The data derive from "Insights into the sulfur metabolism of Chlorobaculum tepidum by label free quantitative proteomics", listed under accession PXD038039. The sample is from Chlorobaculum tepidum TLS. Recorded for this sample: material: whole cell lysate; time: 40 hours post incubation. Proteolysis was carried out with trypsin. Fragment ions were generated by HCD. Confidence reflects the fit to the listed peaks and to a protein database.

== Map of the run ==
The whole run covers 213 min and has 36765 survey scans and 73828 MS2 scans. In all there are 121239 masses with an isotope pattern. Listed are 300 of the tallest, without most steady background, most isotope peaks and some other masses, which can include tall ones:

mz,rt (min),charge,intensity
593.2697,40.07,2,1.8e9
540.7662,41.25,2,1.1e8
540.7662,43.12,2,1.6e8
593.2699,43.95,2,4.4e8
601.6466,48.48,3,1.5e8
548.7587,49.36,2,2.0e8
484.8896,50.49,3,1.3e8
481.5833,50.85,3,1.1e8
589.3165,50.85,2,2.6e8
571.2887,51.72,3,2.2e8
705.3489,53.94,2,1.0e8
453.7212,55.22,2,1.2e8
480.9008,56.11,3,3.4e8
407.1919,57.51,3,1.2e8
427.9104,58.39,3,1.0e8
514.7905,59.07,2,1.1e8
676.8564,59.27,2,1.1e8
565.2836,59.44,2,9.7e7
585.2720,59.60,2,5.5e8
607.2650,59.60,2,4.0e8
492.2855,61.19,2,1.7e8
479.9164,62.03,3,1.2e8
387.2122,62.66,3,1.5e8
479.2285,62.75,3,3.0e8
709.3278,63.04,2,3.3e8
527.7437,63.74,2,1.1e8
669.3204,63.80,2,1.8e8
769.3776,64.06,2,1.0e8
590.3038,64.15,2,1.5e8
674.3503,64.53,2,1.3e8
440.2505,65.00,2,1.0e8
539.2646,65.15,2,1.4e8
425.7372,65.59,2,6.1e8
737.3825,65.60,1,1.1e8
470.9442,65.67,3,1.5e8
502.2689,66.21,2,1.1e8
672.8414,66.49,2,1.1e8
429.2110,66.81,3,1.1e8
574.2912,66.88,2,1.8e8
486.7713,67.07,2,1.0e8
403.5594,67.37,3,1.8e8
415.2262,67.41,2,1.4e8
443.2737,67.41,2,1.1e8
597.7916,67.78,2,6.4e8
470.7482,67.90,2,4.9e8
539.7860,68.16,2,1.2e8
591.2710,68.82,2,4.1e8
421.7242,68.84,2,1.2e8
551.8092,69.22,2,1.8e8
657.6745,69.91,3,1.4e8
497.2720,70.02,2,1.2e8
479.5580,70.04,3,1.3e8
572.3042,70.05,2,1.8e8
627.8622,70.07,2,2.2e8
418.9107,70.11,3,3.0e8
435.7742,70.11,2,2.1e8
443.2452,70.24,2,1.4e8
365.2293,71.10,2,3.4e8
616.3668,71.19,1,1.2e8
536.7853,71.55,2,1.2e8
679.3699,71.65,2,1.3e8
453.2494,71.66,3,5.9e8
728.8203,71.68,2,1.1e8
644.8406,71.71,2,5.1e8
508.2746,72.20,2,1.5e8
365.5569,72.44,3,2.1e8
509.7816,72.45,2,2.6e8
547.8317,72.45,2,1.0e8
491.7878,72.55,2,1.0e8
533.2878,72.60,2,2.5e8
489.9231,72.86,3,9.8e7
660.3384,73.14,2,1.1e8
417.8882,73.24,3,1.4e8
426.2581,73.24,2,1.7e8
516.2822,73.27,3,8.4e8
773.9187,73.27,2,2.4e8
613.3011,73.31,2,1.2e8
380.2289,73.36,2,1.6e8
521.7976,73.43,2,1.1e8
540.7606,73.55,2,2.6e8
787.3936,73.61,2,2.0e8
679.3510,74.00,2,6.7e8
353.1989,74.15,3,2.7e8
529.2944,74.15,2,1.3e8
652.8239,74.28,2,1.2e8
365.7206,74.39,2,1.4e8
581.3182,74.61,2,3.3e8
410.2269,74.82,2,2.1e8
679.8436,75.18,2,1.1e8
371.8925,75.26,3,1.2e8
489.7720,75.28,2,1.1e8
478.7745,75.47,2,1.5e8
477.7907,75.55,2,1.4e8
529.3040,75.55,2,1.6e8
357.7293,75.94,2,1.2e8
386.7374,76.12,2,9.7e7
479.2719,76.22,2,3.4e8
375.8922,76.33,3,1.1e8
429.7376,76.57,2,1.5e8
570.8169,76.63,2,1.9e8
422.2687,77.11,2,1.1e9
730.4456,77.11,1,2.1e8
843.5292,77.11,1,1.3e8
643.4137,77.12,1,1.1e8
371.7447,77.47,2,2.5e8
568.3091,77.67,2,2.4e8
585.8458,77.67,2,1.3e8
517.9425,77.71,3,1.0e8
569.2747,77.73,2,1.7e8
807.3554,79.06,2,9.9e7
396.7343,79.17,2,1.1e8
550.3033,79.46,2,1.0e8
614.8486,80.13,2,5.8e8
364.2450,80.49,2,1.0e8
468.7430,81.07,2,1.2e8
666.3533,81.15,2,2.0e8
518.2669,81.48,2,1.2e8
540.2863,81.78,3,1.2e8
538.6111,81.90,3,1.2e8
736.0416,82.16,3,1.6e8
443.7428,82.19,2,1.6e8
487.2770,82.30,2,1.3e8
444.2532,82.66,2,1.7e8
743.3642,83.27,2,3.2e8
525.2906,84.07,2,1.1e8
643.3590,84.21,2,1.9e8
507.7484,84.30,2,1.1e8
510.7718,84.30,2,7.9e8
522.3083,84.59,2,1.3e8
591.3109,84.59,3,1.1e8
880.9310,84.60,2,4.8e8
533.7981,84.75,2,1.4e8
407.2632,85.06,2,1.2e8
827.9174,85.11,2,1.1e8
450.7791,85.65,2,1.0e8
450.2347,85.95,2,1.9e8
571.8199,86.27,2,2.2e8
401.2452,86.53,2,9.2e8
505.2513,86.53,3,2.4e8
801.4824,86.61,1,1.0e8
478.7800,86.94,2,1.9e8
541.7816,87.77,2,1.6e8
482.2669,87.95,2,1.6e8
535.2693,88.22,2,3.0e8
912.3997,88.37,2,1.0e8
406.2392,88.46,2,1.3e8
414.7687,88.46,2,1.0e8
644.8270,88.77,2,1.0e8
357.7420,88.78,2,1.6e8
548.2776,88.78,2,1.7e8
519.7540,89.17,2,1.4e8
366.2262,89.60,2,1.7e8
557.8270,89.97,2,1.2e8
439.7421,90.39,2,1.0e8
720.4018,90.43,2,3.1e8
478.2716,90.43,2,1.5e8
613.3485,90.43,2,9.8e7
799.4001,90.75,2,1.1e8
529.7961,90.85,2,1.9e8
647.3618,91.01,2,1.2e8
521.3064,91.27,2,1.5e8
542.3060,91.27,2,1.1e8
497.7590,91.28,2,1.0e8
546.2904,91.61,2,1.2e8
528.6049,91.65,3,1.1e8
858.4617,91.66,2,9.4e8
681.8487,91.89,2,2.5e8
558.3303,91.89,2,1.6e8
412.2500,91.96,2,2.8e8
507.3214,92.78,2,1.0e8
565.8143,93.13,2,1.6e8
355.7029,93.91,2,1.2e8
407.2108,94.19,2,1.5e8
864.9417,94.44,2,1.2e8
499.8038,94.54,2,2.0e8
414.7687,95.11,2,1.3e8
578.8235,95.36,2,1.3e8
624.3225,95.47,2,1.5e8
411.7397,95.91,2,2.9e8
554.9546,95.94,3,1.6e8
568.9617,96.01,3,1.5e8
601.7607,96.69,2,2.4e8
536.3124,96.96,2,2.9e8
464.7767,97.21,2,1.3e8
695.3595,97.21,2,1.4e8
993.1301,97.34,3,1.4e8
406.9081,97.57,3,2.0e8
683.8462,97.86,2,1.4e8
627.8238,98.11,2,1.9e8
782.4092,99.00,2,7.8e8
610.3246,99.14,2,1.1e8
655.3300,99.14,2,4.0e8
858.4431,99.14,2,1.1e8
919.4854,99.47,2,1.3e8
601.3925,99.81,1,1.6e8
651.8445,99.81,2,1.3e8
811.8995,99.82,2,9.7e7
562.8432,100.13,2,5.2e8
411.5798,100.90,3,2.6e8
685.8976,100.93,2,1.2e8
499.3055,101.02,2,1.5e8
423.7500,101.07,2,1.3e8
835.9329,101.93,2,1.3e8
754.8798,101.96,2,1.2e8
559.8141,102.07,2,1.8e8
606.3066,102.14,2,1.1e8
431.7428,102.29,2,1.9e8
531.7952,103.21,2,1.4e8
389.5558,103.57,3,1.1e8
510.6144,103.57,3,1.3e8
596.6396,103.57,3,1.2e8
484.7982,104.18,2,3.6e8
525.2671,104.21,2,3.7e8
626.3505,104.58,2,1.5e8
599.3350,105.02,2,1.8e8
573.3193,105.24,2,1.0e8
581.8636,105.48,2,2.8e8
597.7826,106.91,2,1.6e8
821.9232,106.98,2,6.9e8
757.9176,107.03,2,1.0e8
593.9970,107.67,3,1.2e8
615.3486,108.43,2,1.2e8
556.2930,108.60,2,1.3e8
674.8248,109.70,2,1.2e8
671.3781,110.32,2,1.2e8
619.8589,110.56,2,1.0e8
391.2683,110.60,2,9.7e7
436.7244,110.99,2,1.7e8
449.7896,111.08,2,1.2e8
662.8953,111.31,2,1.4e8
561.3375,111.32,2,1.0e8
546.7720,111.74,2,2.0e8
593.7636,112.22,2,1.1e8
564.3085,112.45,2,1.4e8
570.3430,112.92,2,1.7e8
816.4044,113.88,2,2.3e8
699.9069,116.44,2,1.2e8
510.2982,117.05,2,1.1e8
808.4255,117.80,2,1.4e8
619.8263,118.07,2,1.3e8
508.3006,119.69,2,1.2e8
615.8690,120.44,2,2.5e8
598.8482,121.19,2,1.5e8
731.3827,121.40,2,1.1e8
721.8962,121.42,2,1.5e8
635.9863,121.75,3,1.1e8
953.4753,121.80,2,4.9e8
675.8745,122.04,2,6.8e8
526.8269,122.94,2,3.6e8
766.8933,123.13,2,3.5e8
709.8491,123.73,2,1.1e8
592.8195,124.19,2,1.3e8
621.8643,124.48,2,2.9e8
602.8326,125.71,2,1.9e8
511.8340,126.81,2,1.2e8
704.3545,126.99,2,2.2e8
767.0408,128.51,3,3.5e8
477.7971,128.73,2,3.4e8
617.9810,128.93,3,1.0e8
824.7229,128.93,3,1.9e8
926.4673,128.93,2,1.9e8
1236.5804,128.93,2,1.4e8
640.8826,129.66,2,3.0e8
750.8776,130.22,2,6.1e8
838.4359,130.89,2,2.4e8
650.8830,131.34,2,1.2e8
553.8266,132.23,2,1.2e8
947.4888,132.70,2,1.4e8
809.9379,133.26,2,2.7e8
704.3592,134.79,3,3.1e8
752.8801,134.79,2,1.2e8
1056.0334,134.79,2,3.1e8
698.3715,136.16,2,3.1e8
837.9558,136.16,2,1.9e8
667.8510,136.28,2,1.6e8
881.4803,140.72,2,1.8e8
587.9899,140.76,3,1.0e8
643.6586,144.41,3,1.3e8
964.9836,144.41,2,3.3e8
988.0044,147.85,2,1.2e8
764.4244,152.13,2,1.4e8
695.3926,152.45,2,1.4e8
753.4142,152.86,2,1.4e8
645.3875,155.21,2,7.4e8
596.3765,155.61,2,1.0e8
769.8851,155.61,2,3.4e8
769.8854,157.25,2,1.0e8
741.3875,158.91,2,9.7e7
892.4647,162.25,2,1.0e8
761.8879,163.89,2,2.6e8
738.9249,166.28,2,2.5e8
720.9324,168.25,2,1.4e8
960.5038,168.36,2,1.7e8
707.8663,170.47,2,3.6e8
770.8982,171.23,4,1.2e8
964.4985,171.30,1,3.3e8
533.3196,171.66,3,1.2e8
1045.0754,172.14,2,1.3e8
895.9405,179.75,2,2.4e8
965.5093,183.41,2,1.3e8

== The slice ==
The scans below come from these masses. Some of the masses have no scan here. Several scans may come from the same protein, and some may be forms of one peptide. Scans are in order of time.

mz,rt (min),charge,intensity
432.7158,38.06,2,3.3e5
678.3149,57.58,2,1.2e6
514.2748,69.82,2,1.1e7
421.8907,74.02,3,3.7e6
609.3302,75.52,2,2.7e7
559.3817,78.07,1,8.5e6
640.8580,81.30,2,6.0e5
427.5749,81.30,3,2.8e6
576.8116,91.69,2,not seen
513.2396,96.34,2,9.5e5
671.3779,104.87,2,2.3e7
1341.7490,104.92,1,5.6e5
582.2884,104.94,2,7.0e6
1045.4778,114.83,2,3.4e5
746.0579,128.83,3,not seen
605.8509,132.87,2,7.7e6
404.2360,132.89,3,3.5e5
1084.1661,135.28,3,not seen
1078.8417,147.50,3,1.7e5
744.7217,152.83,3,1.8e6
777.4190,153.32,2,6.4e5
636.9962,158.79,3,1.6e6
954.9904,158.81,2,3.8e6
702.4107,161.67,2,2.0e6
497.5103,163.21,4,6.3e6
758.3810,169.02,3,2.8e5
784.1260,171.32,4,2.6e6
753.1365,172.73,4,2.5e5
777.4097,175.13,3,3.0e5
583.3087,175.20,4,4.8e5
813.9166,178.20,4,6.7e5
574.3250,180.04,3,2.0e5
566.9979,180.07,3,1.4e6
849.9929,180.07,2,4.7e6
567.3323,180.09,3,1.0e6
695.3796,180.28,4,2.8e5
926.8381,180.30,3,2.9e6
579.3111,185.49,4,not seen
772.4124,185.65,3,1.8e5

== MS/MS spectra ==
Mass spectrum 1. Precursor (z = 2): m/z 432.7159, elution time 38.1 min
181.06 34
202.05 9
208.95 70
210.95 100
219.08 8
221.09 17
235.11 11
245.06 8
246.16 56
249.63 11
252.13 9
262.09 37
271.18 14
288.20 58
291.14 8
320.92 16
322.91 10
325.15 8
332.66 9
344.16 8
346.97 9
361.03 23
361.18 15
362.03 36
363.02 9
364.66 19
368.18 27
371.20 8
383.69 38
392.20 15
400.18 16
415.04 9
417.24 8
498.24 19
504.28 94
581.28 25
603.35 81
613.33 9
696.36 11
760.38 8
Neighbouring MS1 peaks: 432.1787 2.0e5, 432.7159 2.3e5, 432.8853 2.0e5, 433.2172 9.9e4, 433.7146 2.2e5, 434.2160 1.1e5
Candidate: NM(ox)VSEIR
Certainty: confident, 99%
Protein: Valine--tRNA ligase (valS, Q8KC74)
Ion assignments: y4 at 504.28; y5 at 603.35; y2 at 288.20; b2 at 262.09; y2-NH3 at 271.18; b2-NH3 at 245.06; y3 at 417.24

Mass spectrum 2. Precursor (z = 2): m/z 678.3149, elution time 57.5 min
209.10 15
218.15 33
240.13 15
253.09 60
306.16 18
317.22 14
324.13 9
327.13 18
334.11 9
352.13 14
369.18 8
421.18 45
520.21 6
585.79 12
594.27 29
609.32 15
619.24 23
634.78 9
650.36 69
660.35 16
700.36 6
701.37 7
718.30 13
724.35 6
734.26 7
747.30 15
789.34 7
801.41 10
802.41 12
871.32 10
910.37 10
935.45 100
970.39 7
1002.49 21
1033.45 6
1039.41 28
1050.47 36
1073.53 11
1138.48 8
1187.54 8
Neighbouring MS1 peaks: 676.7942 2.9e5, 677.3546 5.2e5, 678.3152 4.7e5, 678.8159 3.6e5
Candidate: PAHDPNDYEVAK
Certainty: confident, 99%
Protein: Valine--tRNA ligase (valS, Q8KC74)
Ion assignments: y8 at 935.45; HD internal at 253.09; b4 at 421.18; y9 at 1050.47; y2 at 218.15; y10++ at 594.27; b9 at 1039.41; PNDYE internal at 619.24; b3 at 306.16; DPN internal at 327.13; b7 at 747.30; y5 at 609.32; AH internal at 209.10; y3 at 317.22; PNDYEV internal at 718.30; b8 at 910.37; AHD internal at 324.13; b10 at 1138.48; y10 at 1187.54; b9++ at 520.21; y6 at 724.35; y9-NH3 at 1033.45

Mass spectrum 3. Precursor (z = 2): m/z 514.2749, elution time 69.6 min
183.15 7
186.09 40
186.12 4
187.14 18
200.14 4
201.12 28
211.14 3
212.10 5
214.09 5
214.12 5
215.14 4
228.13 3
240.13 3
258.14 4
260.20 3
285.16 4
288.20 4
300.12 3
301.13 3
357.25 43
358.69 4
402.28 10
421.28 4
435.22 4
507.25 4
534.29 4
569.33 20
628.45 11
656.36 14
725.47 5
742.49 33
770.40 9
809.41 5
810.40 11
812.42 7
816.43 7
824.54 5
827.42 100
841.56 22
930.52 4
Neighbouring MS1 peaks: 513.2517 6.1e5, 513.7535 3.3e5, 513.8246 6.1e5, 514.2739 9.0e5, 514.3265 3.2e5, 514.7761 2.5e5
Candidate: SLGNSPDPLK
Certainty: confident, 99%
Protein: Valine--tRNA ligase (valS, Q8KC74)
Ion assignments: y8 at 827.42; y3 at 357.25; b2 at 201.12; y5 at 569.33; y6 at 656.36; y8-NH3 at 810.40; y7 at 770.40; PL-CO internal at 183.15; y8-H2O at 809.41; b3 at 258.14; LGN internal at 285.16; b3-H2O at 240.13; y2 at 260.20; PL internal at 211.14; SPD internal at 300.12

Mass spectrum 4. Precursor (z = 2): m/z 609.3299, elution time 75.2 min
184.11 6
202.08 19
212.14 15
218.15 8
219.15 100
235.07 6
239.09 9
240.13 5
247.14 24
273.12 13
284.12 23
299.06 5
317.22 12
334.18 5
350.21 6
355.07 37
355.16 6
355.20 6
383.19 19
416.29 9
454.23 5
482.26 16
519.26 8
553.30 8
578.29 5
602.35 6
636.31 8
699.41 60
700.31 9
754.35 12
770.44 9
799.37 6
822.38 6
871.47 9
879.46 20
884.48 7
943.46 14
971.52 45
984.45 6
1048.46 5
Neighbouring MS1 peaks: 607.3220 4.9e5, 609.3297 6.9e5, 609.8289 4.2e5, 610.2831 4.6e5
Candidate: FVSNAPADVVAK
Certainty: confident, 99%
Protein: Valine--tRNA ligase (valS, Q8KC74)
Ion assignments: a2 at 219.15; y7 at 699.41; y10 at 971.52; b2 at 247.14; PAD internal at 284.12; SN internal at 202.08; PADV internal at 383.19; PADVV internal at 482.26; SNA internal at 273.12; y3 at 317.22; y8 at 770.44; y4 at 416.29; y2 at 218.15; PADVVA internal at 553.30; b5 at 519.26; y9 at 884.48; APAD internal at 355.16; y7++ at 350.21; y6 at 602.35; APA internal at 240.13; b3 at 334.18

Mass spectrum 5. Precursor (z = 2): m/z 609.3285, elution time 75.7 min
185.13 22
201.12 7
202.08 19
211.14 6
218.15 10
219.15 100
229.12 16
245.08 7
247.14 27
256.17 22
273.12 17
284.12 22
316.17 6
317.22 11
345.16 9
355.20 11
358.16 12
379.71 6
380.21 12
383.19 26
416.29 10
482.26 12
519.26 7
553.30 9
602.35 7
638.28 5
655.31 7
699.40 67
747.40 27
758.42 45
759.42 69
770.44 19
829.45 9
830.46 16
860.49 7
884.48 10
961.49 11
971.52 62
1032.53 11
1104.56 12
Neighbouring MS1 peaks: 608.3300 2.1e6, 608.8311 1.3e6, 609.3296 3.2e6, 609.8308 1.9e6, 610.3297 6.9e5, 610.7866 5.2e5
The same precursor as scan 4. The peaks in common include scan 4's y2, y3, y4, y6, y7, y8, y9 and y10.
Candidate: FVSNAPADVVAK
Certainty: confident, 99%
Protein: Valine--tRNA ligase (valS, Q8KC74)
Ion assignments: a2 at 219.15; y7 at 699.40; y10 at 971.52; b2 at 247.14; PADV internal at 383.19; PAD internal at 284.12; y8 at 770.44; SN internal at 202.08; SNA internal at 273.12; PADVV internal at 482.26; y3 at 317.22; y2 at 218.15; y9 at 884.48; y4 at 416.29; PADVVA internal at 553.30; b5 at 519.26; y2-NH3 at 201.12; y6 at 602.35; b3-H2O at 316.17

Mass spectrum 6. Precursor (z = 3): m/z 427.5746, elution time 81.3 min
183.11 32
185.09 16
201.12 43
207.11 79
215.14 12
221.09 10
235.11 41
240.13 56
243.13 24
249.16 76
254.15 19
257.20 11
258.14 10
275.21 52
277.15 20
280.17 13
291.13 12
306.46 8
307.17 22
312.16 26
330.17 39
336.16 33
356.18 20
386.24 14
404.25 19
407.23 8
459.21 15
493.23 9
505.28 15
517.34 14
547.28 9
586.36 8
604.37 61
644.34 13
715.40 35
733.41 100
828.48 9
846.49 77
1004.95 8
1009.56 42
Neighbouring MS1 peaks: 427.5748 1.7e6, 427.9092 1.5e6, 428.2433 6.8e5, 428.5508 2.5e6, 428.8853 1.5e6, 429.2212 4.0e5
Candidate: VTAYIESLEKK
Certainty: confident, 99%
Protein: Valine--tRNA ligase (valS, Q8KC74)
Ion assignments: y6 at 733.41; AY-CO internal at 207.11; y7 at 846.49; YI-CO internal at 249.16; y5 at 604.37; EK-H2O internal at 240.13; y2 at 275.21; b2 at 201.12; y8 at 1009.56; AY internal at 235.11; IES internal at 330.17; y6-H2O at 715.40; TAY internal at 336.16; b2-H2O at 183.11; IES-H2O internal at 312.16; IE internal at 243.13; YI internal at 277.15; b3-H2O at 254.15; y3 at 404.25; ESLE internal at 459.21; y8++ at 505.28; y4 at 517.34; y3-H2O at 386.24; IE-CO internal at 215.14; y2-H2O at 257.20; EK internal at 258.14; YIES internal at 493.23; y7-H2O at 828.48; y5-H2O at 586.36

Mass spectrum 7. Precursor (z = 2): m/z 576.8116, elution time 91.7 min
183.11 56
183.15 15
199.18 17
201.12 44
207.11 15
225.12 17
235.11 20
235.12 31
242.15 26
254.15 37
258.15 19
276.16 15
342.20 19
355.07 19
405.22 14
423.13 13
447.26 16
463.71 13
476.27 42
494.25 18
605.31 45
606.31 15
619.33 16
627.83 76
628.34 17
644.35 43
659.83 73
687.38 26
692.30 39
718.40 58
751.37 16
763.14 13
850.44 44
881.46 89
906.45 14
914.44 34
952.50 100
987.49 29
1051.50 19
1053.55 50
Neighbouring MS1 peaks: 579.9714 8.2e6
Relative to scan 6, this peptide measures about 128.09 Da lighter. The peaks in common include scan 6's b2. Shifted by that mass: scan 6's y3 to 276.16 (y2 here), y5 to 476.27 (y4 here), y6 to 605.31 (y5 here), y7 to 718.40 (y6 here), y8 to 881.46 (y7 here).
Candidate: VTAYIESLEK
Certainty: confident, 99%
Protein: Valine--tRNA ligase (valS, Q8KC74)
Ion assignments: y8 at 952.50; y7 at 881.46; y6 at 718.40; b2-H2O at 183.11; y9 at 1053.55; y5 at 605.31; b2 at 201.12; y4 at 476.27; b3-H2O at 254.15; AY internal at 235.11; y2-H2O at 258.15; y2 at 276.16; AY-CO internal at 207.11

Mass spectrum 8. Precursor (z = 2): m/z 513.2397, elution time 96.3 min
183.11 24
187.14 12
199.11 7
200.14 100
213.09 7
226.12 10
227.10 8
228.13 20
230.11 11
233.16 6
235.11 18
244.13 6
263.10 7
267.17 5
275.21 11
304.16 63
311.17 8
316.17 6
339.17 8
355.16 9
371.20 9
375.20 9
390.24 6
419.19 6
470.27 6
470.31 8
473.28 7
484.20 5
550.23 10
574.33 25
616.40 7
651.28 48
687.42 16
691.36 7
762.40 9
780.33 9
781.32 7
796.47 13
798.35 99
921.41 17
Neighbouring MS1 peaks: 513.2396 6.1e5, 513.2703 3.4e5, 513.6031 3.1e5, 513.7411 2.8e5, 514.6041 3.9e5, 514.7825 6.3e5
Candidate: NLFTMDER
Certainty: confident, 99%
Protein: Valine--tRNA ligase (valS, Q8KC74)
Ion assignments: a2 at 200.14; y6 at 798.35; y2 at 304.16; y5 at 651.28; b2 at 228.13; y4 at 550.23; b3 at 375.20; y6-H2O at 780.33; y6-NH3 at 781.32; y3 at 419.19

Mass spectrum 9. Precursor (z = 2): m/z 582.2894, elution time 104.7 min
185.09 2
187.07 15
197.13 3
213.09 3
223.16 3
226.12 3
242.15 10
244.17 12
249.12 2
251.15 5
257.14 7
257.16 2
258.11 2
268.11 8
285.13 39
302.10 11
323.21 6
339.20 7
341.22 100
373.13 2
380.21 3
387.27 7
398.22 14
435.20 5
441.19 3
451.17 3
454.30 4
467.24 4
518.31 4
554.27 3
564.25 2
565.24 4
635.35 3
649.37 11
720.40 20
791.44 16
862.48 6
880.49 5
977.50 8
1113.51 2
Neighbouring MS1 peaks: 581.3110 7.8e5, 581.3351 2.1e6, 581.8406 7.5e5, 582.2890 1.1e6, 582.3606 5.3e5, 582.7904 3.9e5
Candidate: GEDAAAFDLVR
Certainty: confident, 99%
Protein: Valine--tRNA ligase (valS, Q8KC74)
Ion assignments: y6 at 720.40; y7 at 791.44; b2 at 187.07; b3 at 302.10; y5 at 649.37; y9 at 977.50; y3 at 387.27; y8 at 862.48; b4 at 373.13; y2-NH3 at 257.16; DAA internal at 258.11

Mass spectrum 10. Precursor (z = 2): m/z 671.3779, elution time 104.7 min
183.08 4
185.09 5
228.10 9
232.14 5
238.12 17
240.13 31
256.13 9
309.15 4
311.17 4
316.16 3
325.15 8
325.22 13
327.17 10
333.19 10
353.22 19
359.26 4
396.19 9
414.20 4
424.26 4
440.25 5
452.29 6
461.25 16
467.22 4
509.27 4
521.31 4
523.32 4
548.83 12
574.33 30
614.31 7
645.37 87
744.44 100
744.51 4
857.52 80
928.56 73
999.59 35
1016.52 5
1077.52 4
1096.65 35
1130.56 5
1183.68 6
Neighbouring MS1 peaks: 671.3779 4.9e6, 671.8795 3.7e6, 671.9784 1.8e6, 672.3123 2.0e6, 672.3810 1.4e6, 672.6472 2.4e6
Candidate: ASSPAALVALQTGR
Certainty: confident, 99%
Protein: Valine--tRNA ligase (valS, Q8KC74)
Ion assignments: y7 at 744.44; y6 at 645.37; y8 at 857.52; y9 at 928.56; y11 at 1096.65; y10 at 999.59; PAA internal at 240.13; y5 at 574.33; PAAL internal at 353.22; SPA-H2O internal at 238.12; y4 at 461.25; y11++ at 548.83; SPAA internal at 327.17; y3 at 333.19; SPA internal at 256.13; b3-H2O at 228.10; b5-H2O at 396.19; b4-H2O at 325.15; PAALV internal at 452.29; y12 at 1183.68; SP internal at 185.09; y2 at 232.14; b5 at 414.20; PAALVA internal at 523.32; b6-H2O at 467.22; y3-NH3 at 316.16

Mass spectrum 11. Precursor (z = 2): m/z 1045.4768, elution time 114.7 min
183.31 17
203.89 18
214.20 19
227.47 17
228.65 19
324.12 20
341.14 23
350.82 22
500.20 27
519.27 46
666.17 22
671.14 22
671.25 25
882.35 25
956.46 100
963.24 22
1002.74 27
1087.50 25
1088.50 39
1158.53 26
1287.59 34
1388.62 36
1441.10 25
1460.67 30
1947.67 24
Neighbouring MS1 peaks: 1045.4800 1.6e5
Candidate: SAEETIATEAMPQPDASWR
Certainty: fairly confident, 90%
Protein: Valine--tRNA ligase (valS, Q8KC74)
Ion assignments: y8 at 956.46; y4 at 519.27; y12 at 1388.62; y11 at 1287.59; b5-H2O at 500.20; y10 at 1158.53; y9 at 1087.50; QPD internal at 341.14

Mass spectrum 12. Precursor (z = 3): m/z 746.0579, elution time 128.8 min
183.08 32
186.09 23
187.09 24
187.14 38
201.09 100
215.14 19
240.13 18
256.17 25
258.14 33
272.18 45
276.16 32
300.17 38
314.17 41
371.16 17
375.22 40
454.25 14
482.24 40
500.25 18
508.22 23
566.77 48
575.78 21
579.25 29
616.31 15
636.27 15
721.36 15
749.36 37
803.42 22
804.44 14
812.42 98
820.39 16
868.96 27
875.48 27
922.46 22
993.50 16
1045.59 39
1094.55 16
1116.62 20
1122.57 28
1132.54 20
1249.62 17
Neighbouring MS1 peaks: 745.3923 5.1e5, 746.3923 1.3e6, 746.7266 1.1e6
Candidate: EALWLPGTDHAGIATQTVVEK
Certainty: confident, 99%
Protein: Valine--tRNA ligase (valS, Q8KC74)
Ion assignments: b2 at 201.09; y16++ at 812.42; LW-CO internal at 272.18; b3 at 314.17; y3 at 375.22; b4-H2O at 482.24; y10 at 1045.59; LW internal at 300.17; y2-H2O at 258.14; y2 at 276.16; b2-H2O at 183.08; PGTDHA internal at 579.25; y8 at 875.48; y17++ at 868.96; PGTDH internal at 508.22; y16-H2O++ at 803.42; y11 at 1116.62; b4 at 500.25; PGTD internal at 371.16; WLPG internal at 454.25

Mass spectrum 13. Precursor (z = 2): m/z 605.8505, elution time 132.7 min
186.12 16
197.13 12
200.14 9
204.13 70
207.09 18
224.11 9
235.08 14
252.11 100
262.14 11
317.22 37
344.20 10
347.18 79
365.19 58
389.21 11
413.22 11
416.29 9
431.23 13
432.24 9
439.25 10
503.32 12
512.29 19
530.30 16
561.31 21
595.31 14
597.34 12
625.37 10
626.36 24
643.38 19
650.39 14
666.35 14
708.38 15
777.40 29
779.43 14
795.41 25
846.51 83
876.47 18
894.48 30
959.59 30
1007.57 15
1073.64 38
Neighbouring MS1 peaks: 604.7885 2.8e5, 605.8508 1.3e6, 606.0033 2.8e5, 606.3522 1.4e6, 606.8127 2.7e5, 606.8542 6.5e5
Candidate: HNLPVFSVIGK
Certainty: confident, 99%
Protein: Valine--tRNA ligase (valS, Q8KC74)
Ion assignments: b2 at 252.11; y8 at 846.51; b3-H2O at 347.18; y2 at 204.13; b3 at 365.19; y10 at 1073.64; y3 at 317.22; b8 at 894.48; y9 at 959.59; b7-H2O at 777.40; b7 at 795.41; b5 at 561.31; PVFSVI internal at 643.38; b8-H2O at 876.47; PVFSV internal at 530.30; y2-H2O at 186.12; b6 at 708.38; b9 at 1007.57; b2-NH3 at 235.08; y6 at 650.39; PVFS internal at 431.23; PV internal at 197.13; y5 at 503.32; p-NH3++ at 597.34; b7-H2O++ at 389.21; PVF internal at 344.20; a2 at 224.11; y4 at 416.29

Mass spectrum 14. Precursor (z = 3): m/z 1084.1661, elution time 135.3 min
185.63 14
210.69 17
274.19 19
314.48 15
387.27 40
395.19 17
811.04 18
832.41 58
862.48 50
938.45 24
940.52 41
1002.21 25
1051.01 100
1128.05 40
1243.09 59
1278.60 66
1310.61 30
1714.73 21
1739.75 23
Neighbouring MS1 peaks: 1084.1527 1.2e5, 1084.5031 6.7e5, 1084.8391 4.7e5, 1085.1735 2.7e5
Candidate: SAEETIATEAM(ox)PQPDASWRGEDAAAFDLVR
Certainty: tentative, 60%
Runners-up: none of these (tentative, 40%)
Protein: Valine--tRNA ligase (valS, Q8KC74), if the peptide is right
Ion assignments: y19++ at 1051.01; y24-CH4SO++ at 1278.60; y15++ at 832.41; y8 at 862.48; y3 at 387.27; y24++ at 1310.61; y17++ at 938.45; y2 at 274.19

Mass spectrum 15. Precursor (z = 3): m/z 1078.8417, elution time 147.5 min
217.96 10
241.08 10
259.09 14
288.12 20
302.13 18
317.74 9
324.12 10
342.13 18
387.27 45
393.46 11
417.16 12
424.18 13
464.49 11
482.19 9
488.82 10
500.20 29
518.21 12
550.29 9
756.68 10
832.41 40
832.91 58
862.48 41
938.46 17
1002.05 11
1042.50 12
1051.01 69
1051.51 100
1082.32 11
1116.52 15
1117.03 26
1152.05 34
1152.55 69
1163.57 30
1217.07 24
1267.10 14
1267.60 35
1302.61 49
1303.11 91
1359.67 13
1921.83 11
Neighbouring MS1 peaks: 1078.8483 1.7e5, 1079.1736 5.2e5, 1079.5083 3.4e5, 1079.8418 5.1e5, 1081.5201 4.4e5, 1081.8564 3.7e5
Candidate: SAEETIATEAMPQPDASWRGEDAAAFDLVR
Certainty: fairly confident, 90%
Protein: Valine--tRNA ligase (valS, Q8KC74)
Ion assignments: y19++ isotope at 1051.51; y24++ isotope at 1303.11; y19++ at 1051.01; y21++ isotope at 1152.55; y15++ isotope at 832.91; y24++ at 1302.61; y3 at 387.27; y8 at 862.48; y15++ at 832.41; y23++ isotope at 1267.60; y21++ at 1152.05; y11 at 1163.57; b5-H2O at 500.20; y20++ isotope at 1117.03; b3 at 288.12; ATE internal at 302.13; y17++ at 938.46; y20++ at 1116.52; EE internal at 259.09; y23++ at 1267.10; y19-NH3++ at 1042.50; b4 at 417.16; b5 at 518.21; EE-H2O internal at 241.08

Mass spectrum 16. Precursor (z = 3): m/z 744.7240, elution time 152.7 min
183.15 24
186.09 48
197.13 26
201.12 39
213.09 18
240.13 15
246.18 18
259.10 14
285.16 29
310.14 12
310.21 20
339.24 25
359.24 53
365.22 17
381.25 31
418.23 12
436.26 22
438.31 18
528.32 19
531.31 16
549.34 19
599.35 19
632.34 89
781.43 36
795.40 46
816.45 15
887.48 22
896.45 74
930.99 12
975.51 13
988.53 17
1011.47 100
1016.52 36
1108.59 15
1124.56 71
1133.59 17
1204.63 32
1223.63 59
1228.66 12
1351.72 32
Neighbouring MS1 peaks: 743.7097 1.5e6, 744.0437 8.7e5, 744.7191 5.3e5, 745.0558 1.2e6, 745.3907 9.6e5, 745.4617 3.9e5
Candidate: SLGNSPDPLKVIDTYGTDALR
Certainty: confident, 99%
Protein: Valine--tRNA ligase (valS, Q8KC74)
Ion assignments: y9 at 1011.47; y6 at 632.34; y8 at 896.45; y10 at 1124.56; y11 at 1223.63; y3 at 359.24; y7 at 795.40; b2 at 201.12; y14++ at 781.43; y19++ at 1016.52; y12 at 1351.72; PLK internal at 339.24; y16++ at 887.48; PLKV internal at 438.31; PD internal at 213.09; b3-H2O at 240.13; b11 at 1108.59; GNS internal at 259.10; PDP internal at 310.14; y17++ at 930.99
Further peaks fit a co-eluting peptide: ANVAEVM(ox)NIIGDVK/2 at m/z 744.89, with b2 at 186.09; y2 at 246.18; b3 at 285.16; y4 at 418.23; y5 at 531.31; y10 at 1133.59; y11 at 1204.63

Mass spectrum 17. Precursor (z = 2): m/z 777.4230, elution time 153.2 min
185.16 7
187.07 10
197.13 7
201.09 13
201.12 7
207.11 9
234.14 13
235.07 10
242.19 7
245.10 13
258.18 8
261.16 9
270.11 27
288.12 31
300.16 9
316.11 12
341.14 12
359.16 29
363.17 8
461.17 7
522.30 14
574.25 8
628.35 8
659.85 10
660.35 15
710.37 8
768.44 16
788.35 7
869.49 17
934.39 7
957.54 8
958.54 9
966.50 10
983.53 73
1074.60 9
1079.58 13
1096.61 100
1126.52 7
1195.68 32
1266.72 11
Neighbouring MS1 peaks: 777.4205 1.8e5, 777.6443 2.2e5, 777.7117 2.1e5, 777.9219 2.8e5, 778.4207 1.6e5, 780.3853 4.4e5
Candidate: ASEAVINTFVALYR
Certainty: confident, 98%
Protein: Valine--tRNA ligase (valS, Q8KC74)
Ion assignments: y9 at 1096.61; y8 at 983.53; y10 at 1195.68; b3 at 288.12; b4 at 359.16; b3-H2O at 270.11; y7 at 869.49; y6 at 768.44; y4 at 522.30; y9-NH3 at 1079.58; EA internal at 201.09; b4-H2O at 341.14; y11 at 1266.72; y8-NH3 at 966.50; EAV internal at 300.16; NTF internal at 363.17

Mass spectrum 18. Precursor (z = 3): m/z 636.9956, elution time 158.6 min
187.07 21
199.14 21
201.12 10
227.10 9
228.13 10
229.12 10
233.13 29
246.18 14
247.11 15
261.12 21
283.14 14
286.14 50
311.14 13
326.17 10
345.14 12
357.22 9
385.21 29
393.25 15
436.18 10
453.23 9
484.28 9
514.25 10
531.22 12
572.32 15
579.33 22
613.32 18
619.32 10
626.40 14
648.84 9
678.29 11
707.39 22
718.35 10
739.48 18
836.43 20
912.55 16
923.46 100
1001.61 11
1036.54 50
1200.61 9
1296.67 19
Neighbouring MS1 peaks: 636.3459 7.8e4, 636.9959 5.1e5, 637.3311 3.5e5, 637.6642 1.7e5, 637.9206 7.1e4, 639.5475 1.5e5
Candidate: ADVVVEPYLSEQWFVK
Certainty: confident, 99%
Protein: Valine--tRNA ligase (valS, Q8KC74)
Ion assignments: y7 at 923.46; b3 at 286.14; y8 at 1036.54; PY-CO internal at 233.13; b4 at 385.21; y5 at 707.39; y4 at 579.33; VV internal at 199.14; b2 at 187.07; PY internal at 261.12; y6 at 836.43; y10 at 1296.67; b6 at 613.32; y3 at 393.25; y2 at 246.18; SEQW internal at 531.22; SEQ internal at 345.14; VE internal at 229.12; VEP internal at 326.17; LS internal at 201.12; EP internal at 227.10; b5 at 484.28; y7-H2O++ at 453.23; a4 at 357.22; y10++ at 648.84

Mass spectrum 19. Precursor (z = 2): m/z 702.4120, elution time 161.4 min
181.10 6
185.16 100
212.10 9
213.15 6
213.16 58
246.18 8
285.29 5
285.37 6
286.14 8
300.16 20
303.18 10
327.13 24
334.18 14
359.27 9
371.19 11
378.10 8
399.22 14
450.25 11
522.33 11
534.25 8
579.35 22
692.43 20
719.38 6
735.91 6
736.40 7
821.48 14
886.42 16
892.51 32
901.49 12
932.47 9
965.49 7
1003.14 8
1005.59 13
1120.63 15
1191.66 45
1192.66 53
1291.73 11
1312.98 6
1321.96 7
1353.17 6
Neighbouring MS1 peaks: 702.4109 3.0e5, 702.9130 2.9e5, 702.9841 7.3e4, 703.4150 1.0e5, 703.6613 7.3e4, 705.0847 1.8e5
Candidate: IVADLAELGYLVK
Certainty: confident, 99%
Protein: Valine--tRNA ligase (valS, Q8KC74)
Ion assignments: a2 at 185.16; b2 at 213.16; y11 isotope at 1192.66; y11 at 1191.66; y8 at 892.51; y5 at 579.35; ADL internal at 300.16; y6 at 692.43; y10 at 1120.63; y7 at 821.48; b4 at 399.22; LGY internal at 334.18; y9 at 1005.59; ADLA internal at 371.19; y4 at 522.33; y3 at 359.27; y2 at 246.18; VAD internal at 286.14

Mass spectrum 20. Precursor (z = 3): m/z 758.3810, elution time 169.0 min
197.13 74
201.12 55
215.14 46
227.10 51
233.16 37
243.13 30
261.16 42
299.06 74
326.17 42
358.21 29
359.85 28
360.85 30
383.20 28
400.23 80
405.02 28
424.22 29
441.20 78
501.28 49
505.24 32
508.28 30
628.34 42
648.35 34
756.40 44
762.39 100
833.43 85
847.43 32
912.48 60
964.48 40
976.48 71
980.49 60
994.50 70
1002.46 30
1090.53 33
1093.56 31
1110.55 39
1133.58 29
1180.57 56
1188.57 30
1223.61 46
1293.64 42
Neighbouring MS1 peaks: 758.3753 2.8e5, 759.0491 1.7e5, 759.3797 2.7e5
Candidate: LFATREEFVEAFANFTPQR
Certainty: confident, 99%
Protein: Valine--tRNA ligase (valS, Q8KC74)
Ion assignments: y6 at 762.39; y7 at 833.43; y3 at 400.23; b8-H2O at 976.48; b8 at 994.50; y8 at 980.49; y10 at 1180.57; y4 at 501.28; b2 at 261.16; b11 at 1293.64; a2 at 233.16; y5 at 648.35; b7 at 847.43; b9 at 1093.56; b7++ at 424.22; y3-NH3 at 383.20

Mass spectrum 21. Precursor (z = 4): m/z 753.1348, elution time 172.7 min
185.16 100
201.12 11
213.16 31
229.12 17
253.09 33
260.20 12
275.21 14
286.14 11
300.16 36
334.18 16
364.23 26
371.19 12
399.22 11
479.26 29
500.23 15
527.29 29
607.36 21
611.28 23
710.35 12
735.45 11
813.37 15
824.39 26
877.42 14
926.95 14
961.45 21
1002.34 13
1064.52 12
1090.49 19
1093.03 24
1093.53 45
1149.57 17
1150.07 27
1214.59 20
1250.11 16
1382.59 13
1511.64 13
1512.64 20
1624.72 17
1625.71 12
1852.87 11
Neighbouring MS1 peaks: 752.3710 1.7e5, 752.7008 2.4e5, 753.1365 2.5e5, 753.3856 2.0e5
Candidate: IVADLAELGYLVKLEEYEHNVGYSER
Certainty: confident, 99%
Protein: Valine--tRNA ligase (valS, Q8KC74)
Ion assignments: a2 at 185.16; y18++ isotope at 1093.53; ADL internal at 300.16; b2 at 213.16; y19++ isotope at 1150.07; y7 at 824.39; y18++ at 1093.03; y5 at 611.28; y8 at 961.45; y12 isotope at 1512.64; y9 at 1090.49; y19++ at 1149.57; y13 at 1624.72; DL internal at 229.12; LGY internal at 334.18; y12 at 1511.64; y11 at 1382.59; ADLA internal at 371.19; y6 at 710.35; y17++ at 1064.52; DL-CO internal at 201.12; b4 at 399.22; VAD internal at 286.14

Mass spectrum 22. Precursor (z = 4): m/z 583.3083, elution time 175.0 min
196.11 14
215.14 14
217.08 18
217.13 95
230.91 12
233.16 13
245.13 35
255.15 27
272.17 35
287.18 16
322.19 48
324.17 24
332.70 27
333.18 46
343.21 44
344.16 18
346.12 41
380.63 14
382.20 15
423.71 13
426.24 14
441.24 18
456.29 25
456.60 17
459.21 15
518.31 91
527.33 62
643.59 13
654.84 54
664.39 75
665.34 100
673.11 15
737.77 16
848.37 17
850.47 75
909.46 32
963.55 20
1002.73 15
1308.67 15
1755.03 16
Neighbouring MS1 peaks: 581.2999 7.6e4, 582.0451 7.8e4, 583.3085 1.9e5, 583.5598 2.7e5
Candidate: ALHPVM(ox)PFITDEIWHAIAPR
Certainty: confident, 99%
Protein: Valine--tRNA ligase (valS, Q8KC74)
Ion assignments: b6 at 665.34; PF-CO internal at 217.13; b5 at 518.31; y6 at 664.39; y7 at 850.47; y5 at 527.33; y11++ at 654.84; b3 at 322.19; b6++ at 333.18; y3 at 343.21; TDE internal at 346.12; PF internal at 245.13; y2 at 272.17; b8 at 909.46; y2-NH3 at 255.15; y6++ at 332.70; y4 at 456.29; b6-H2O++ at 324.17; y8 at 963.55; PVM(ox) internal at 344.16; TD internal at 217.08; y11 at 1308.67; ITDE internal at 459.21; IT internal at 215.14

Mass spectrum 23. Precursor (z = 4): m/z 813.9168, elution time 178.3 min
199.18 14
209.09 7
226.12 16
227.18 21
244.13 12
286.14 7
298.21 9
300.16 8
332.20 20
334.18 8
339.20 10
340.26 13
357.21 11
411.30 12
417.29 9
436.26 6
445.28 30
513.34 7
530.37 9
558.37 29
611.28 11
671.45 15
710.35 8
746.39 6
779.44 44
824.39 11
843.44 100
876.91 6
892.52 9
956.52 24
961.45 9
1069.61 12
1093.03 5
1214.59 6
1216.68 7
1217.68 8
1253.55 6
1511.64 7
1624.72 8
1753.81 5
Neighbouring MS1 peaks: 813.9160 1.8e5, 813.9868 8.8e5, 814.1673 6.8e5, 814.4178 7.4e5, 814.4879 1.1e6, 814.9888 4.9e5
Against scan 21, this peptide measures about 243.13 Da heavier. Shared peaks include scan 21's y5, y6, y7, y8, y12, y13 and y18++.
Candidate: DKIVADLAELGYLVKLEEYEHNVGYSER
Certainty: fairly confident, 90%
Protein: Valine--tRNA ligase (valS, Q8KC74)
Ion assignments: b2-H2O at 226.12; b2 at 244.13; y5 at 611.28; y7 at 824.39; b3 at 357.21; b3-H2O at 339.20; y8 at 961.45; ADL internal at 300.16; y13 at 1624.72; y6 at 710.35; LGY internal at 334.18; VAD internal at 286.14; y12 at 1511.64; y10 at 1253.55; y14++ at 876.91; y18++ at 1093.03
Further peaks fit a co-eluting peptide: LILAFILPPAAVM(ox)NK/2 at m/z 813.99, with b2 at 227.18; b3 at 340.26; b4 at 411.30; b5 at 558.37; b6 at 671.45; y7 at 746.39; y8 at 843.44; y9 at 956.52; y10 at 1069.61; y11 at 1216.68

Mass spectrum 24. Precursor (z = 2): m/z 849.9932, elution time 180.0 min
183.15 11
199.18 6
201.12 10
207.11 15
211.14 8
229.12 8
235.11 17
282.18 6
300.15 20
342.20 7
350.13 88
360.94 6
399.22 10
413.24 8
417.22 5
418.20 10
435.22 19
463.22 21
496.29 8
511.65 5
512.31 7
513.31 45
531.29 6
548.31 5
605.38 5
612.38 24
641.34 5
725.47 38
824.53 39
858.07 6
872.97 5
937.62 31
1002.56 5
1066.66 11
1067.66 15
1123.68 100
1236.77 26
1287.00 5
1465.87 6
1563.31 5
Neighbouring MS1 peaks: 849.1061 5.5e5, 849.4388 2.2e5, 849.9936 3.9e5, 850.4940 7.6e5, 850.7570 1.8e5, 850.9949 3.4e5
Candidate: YADLIGELVIVPIAGR
Certainty: confident, 99%
Protein: Valine--tRNA ligase (valS, Q8KC74)
Ion assignments: y11 at 1123.68; b3 at 350.13; y5 at 513.31; y8 at 824.53; y7 at 725.47; y9 at 937.62; y12 at 1236.77; y6 at 612.38; b4 at 463.22; ADL internal at 300.15; a4 at 435.22; b2 at 235.11; a2 at 207.11; y10 isotope at 1067.66; PI-CO internal at 183.15; y10 at 1066.66; DL-CO internal at 201.12; DLIG internal at 399.22; y5-NH3 at 496.29; DL internal at 229.12; PI internal at 211.14; ADLI internal at 413.24; DLI internal at 342.20; PIA internal at 282.18

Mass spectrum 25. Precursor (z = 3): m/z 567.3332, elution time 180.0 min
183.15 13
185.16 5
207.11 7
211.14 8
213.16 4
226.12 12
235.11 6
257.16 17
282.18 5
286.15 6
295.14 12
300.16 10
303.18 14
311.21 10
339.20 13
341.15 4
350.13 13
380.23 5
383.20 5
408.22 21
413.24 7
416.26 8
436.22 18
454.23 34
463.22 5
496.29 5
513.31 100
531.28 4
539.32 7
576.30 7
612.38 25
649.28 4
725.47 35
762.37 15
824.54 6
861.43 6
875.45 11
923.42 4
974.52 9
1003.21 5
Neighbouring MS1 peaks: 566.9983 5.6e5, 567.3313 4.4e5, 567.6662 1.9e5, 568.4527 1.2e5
Candidate: YADLIGELVIVPIAGR with an M+1 precursor
Certainty: confident, 99%
Protein: Valine--tRNA ligase (valS, Q8KC74)
Ion assignments: y5 at 513.31; y7 at 725.47; y6 at 612.38; y5++ at 257.16; b7 at 762.37; y3 at 303.18; PIAG internal at 339.20; PI-CO internal at 183.15; b3 at 350.13; b8 at 875.45; ADL internal at 300.16; b9 at 974.52; y4 at 416.26; PI internal at 211.14; b5 at 576.30; a2 at 207.11; ADLI internal at 413.24; y3-NH3 at 286.15; b2 at 235.11; y8 at 824.54; b4 at 463.22; LV-CO internal at 185.16; y5-NH3 at 496.29; PIA internal at 282.18; LV internal at 213.16

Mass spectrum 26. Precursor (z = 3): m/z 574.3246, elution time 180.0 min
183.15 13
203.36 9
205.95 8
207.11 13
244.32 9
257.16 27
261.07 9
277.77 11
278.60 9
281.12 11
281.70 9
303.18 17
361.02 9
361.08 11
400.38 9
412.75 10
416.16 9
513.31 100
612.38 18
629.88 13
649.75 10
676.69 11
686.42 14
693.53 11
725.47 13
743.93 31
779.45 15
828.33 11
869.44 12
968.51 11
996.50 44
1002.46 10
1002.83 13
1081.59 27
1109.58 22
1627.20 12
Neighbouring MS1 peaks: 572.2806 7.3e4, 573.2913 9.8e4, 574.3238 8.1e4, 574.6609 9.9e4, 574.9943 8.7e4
Compared with scan 24, the neutral mass is about 21.98 Da heavier. Shared peaks include scan 24's y5, y6 and y7.
Candidate: YADLIGELVIVPIAGR with a sodium ion in place of a proton (+21.982 Da); the site is not settled
Certainty: fairly confident, 90%
Protein: Valine--tRNA ligase (valS, Q8KC74)
Ion assignments: y5 at 513.31; b9 at 996.50; y14++ at 743.93; y5++ at 257.16; a10 at 1081.59; b10 at 1109.58; y6 at 612.38; y3 at 303.18; y15++ at 779.45; y13++ at 686.42; a2 at 207.11; y7 at 725.47; y12++ at 629.88

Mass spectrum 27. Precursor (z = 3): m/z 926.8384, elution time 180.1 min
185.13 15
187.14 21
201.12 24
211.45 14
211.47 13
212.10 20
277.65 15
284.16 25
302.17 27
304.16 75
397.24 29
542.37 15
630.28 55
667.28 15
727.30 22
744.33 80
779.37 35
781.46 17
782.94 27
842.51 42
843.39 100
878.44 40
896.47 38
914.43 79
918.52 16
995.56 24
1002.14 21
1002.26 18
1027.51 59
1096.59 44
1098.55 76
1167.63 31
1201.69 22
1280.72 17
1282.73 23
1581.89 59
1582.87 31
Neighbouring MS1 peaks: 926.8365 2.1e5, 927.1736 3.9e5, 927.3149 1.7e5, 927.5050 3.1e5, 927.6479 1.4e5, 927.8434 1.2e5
Candidate: SITIATVRPETILADVAIAVNPNDER
Certainty: confident, 99%
Protein: Valine--tRNA ligase (valS, Q8KC74)
Ion assignments: y7 at 843.39; y6 at 744.33; y8 at 914.43; y10 at 1098.55; y2 at 304.16; y9 at 1027.51; b15 at 1581.89; y5 at 630.28; y20++ at 1096.59; b8 at 842.51; b4-H2O at 397.24; b3 at 302.17; b3-H2O at 284.16; b2 at 201.12; b12 at 1282.73; y6-NH3 at 727.30; NP internal at 212.10; IA internal at 185.13

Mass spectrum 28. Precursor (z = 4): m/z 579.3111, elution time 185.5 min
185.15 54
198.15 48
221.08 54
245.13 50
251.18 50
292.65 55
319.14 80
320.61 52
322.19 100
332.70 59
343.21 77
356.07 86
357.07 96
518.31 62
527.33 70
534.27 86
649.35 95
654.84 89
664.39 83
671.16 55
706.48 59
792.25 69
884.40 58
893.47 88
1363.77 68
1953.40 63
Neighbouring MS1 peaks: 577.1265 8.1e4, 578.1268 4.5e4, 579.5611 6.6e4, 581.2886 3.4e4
Against scan 22, the neutral mass is about 15.99 Da lighter. Recurring here: that scan's b3, b5, y3, y5, y6, y6++ and y11++. Moved by the same mass: that scan's b6 to 649.35, b8 to 893.47.
Candidate: ALHPVMPFITDEIWHAIAPR
Certainty: fairly confident, 90%
Protein: Valine--tRNA ligase (valS, Q8KC74)
Ion assignments: b3 at 322.19; b6 at 649.35; y11++ at 654.84; b8 at 893.47; y6 at 664.39; y3 at 343.21; y5 at 527.33; b5 at 518.31; y6++ at 332.70; PF internal at 245.13

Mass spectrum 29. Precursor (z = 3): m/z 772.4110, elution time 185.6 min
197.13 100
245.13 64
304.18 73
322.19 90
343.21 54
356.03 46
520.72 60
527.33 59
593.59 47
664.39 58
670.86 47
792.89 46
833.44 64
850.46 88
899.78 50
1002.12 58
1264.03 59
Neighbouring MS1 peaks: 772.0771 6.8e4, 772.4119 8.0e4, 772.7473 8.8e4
Candidate: ALHPVMPFITDEIWHAIAPR with an M+1 precursor
Certainty: fairly confident, 90%
Protein: Valine--tRNA ligase (valS, Q8KC74)
Ion assignments: PV internal at 197.13; b3 at 322.19; y7 at 850.46; b3-H2O at 304.18; y14++ at 833.44; PF internal at 245.13; y5 at 527.33; y6 at 664.39; y3 at 343.21

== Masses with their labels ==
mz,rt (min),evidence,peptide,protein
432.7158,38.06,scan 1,NM(ox)VSEIR,valS
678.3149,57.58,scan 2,PAHDPNDYEVAK,valS
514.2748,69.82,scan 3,SLGNSPDPLK,valS
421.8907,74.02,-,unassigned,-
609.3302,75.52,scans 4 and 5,FVSNAPADVVAK,valS
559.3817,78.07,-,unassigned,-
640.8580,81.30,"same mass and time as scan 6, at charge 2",VTAYIESLEKK,valS
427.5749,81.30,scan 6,VTAYIESLEKK,valS
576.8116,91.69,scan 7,VTAYIESLEK,valS
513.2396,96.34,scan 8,NLFTMDER,valS
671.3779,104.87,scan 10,ASSPAALVALQTGR,valS
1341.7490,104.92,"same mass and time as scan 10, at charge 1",ASSPAALVALQTGR,valS
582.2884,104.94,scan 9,GEDAAAFDLVR,valS
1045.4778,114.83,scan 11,SAEETIATEAMPQPDASWR,valS
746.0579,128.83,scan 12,EALWLPGTDHAGIATQTVVEK,valS
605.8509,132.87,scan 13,HNLPVFSVIGK,valS
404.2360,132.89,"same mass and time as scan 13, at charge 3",HNLPVFSVIGK,valS
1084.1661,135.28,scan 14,SAEETIATEAM(ox)PQPDASWRGEDAAAFDLVR (uncertain),"valS, if the peptide is right"
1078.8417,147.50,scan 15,SAEETIATEAMPQPDASWRGEDAAAFDLVR,valS
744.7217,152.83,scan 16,SLGNSPDPLKVIDTYGTDALR,valS
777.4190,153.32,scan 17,ASEAVINTFVALYR,valS
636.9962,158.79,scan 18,ADVVVEPYLSEQWFVK,valS
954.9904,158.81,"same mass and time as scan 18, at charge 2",ADVVVEPYLSEQWFVK,valS
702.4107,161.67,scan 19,IVADLAELGYLVK,valS
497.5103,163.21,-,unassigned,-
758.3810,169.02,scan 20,LFATREEFVEAFANFTPQR,valS
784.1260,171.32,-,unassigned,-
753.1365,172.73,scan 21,IVADLAELGYLVKLEEYEHNVGYSER,valS
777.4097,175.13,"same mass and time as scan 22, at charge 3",ALHPVM(ox)PFITDEIWHAIAPR,valS
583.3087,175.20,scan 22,ALHPVM(ox)PFITDEIWHAIAPR,valS
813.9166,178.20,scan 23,DKIVADLAELGYLVKLEEYEHNVGYSER,valS
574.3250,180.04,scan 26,"YADLIGELVIVPIAGR and a sodium ion in place of a proton (+21.982 Da), position not fixed by the fragments",valS
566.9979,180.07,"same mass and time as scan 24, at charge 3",YADLIGELVIVPIAGR,valS
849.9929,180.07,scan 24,YADLIGELVIVPIAGR,valS
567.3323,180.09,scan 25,YADLIGELVIVPIAGR with an M+1 precursor,valS
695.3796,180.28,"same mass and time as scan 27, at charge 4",SITIATVRPETILADVAIAVNPNDER,valS
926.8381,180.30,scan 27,SITIATVRPETILADVAIAVNPNDER,valS
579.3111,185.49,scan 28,ALHPVMPFITDEIWHAIAPR,valS
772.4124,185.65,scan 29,ALHPVMPFITDEIWHAIAPR with an M+1 precursor,valS

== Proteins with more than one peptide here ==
- Scans 1, 2, 3, 4, 5, 6, 7, 8, 9, 10, 11, 12, 13, 15, 16, 17, 18, 19, 20, 21, 22, 23, 24, 25, 26, 27, 28 and 29: 23 peptides of Valine--tRNA ligase (valS, Q8KC74). These scans cover residues 85-105, 153-174, 223-264, 287-298, 300-310, 330-373, 540-560, 604-622, 705-761, 781-794, 851-861 and 867-878 of its 901 residues. Scan 14 may belong here too.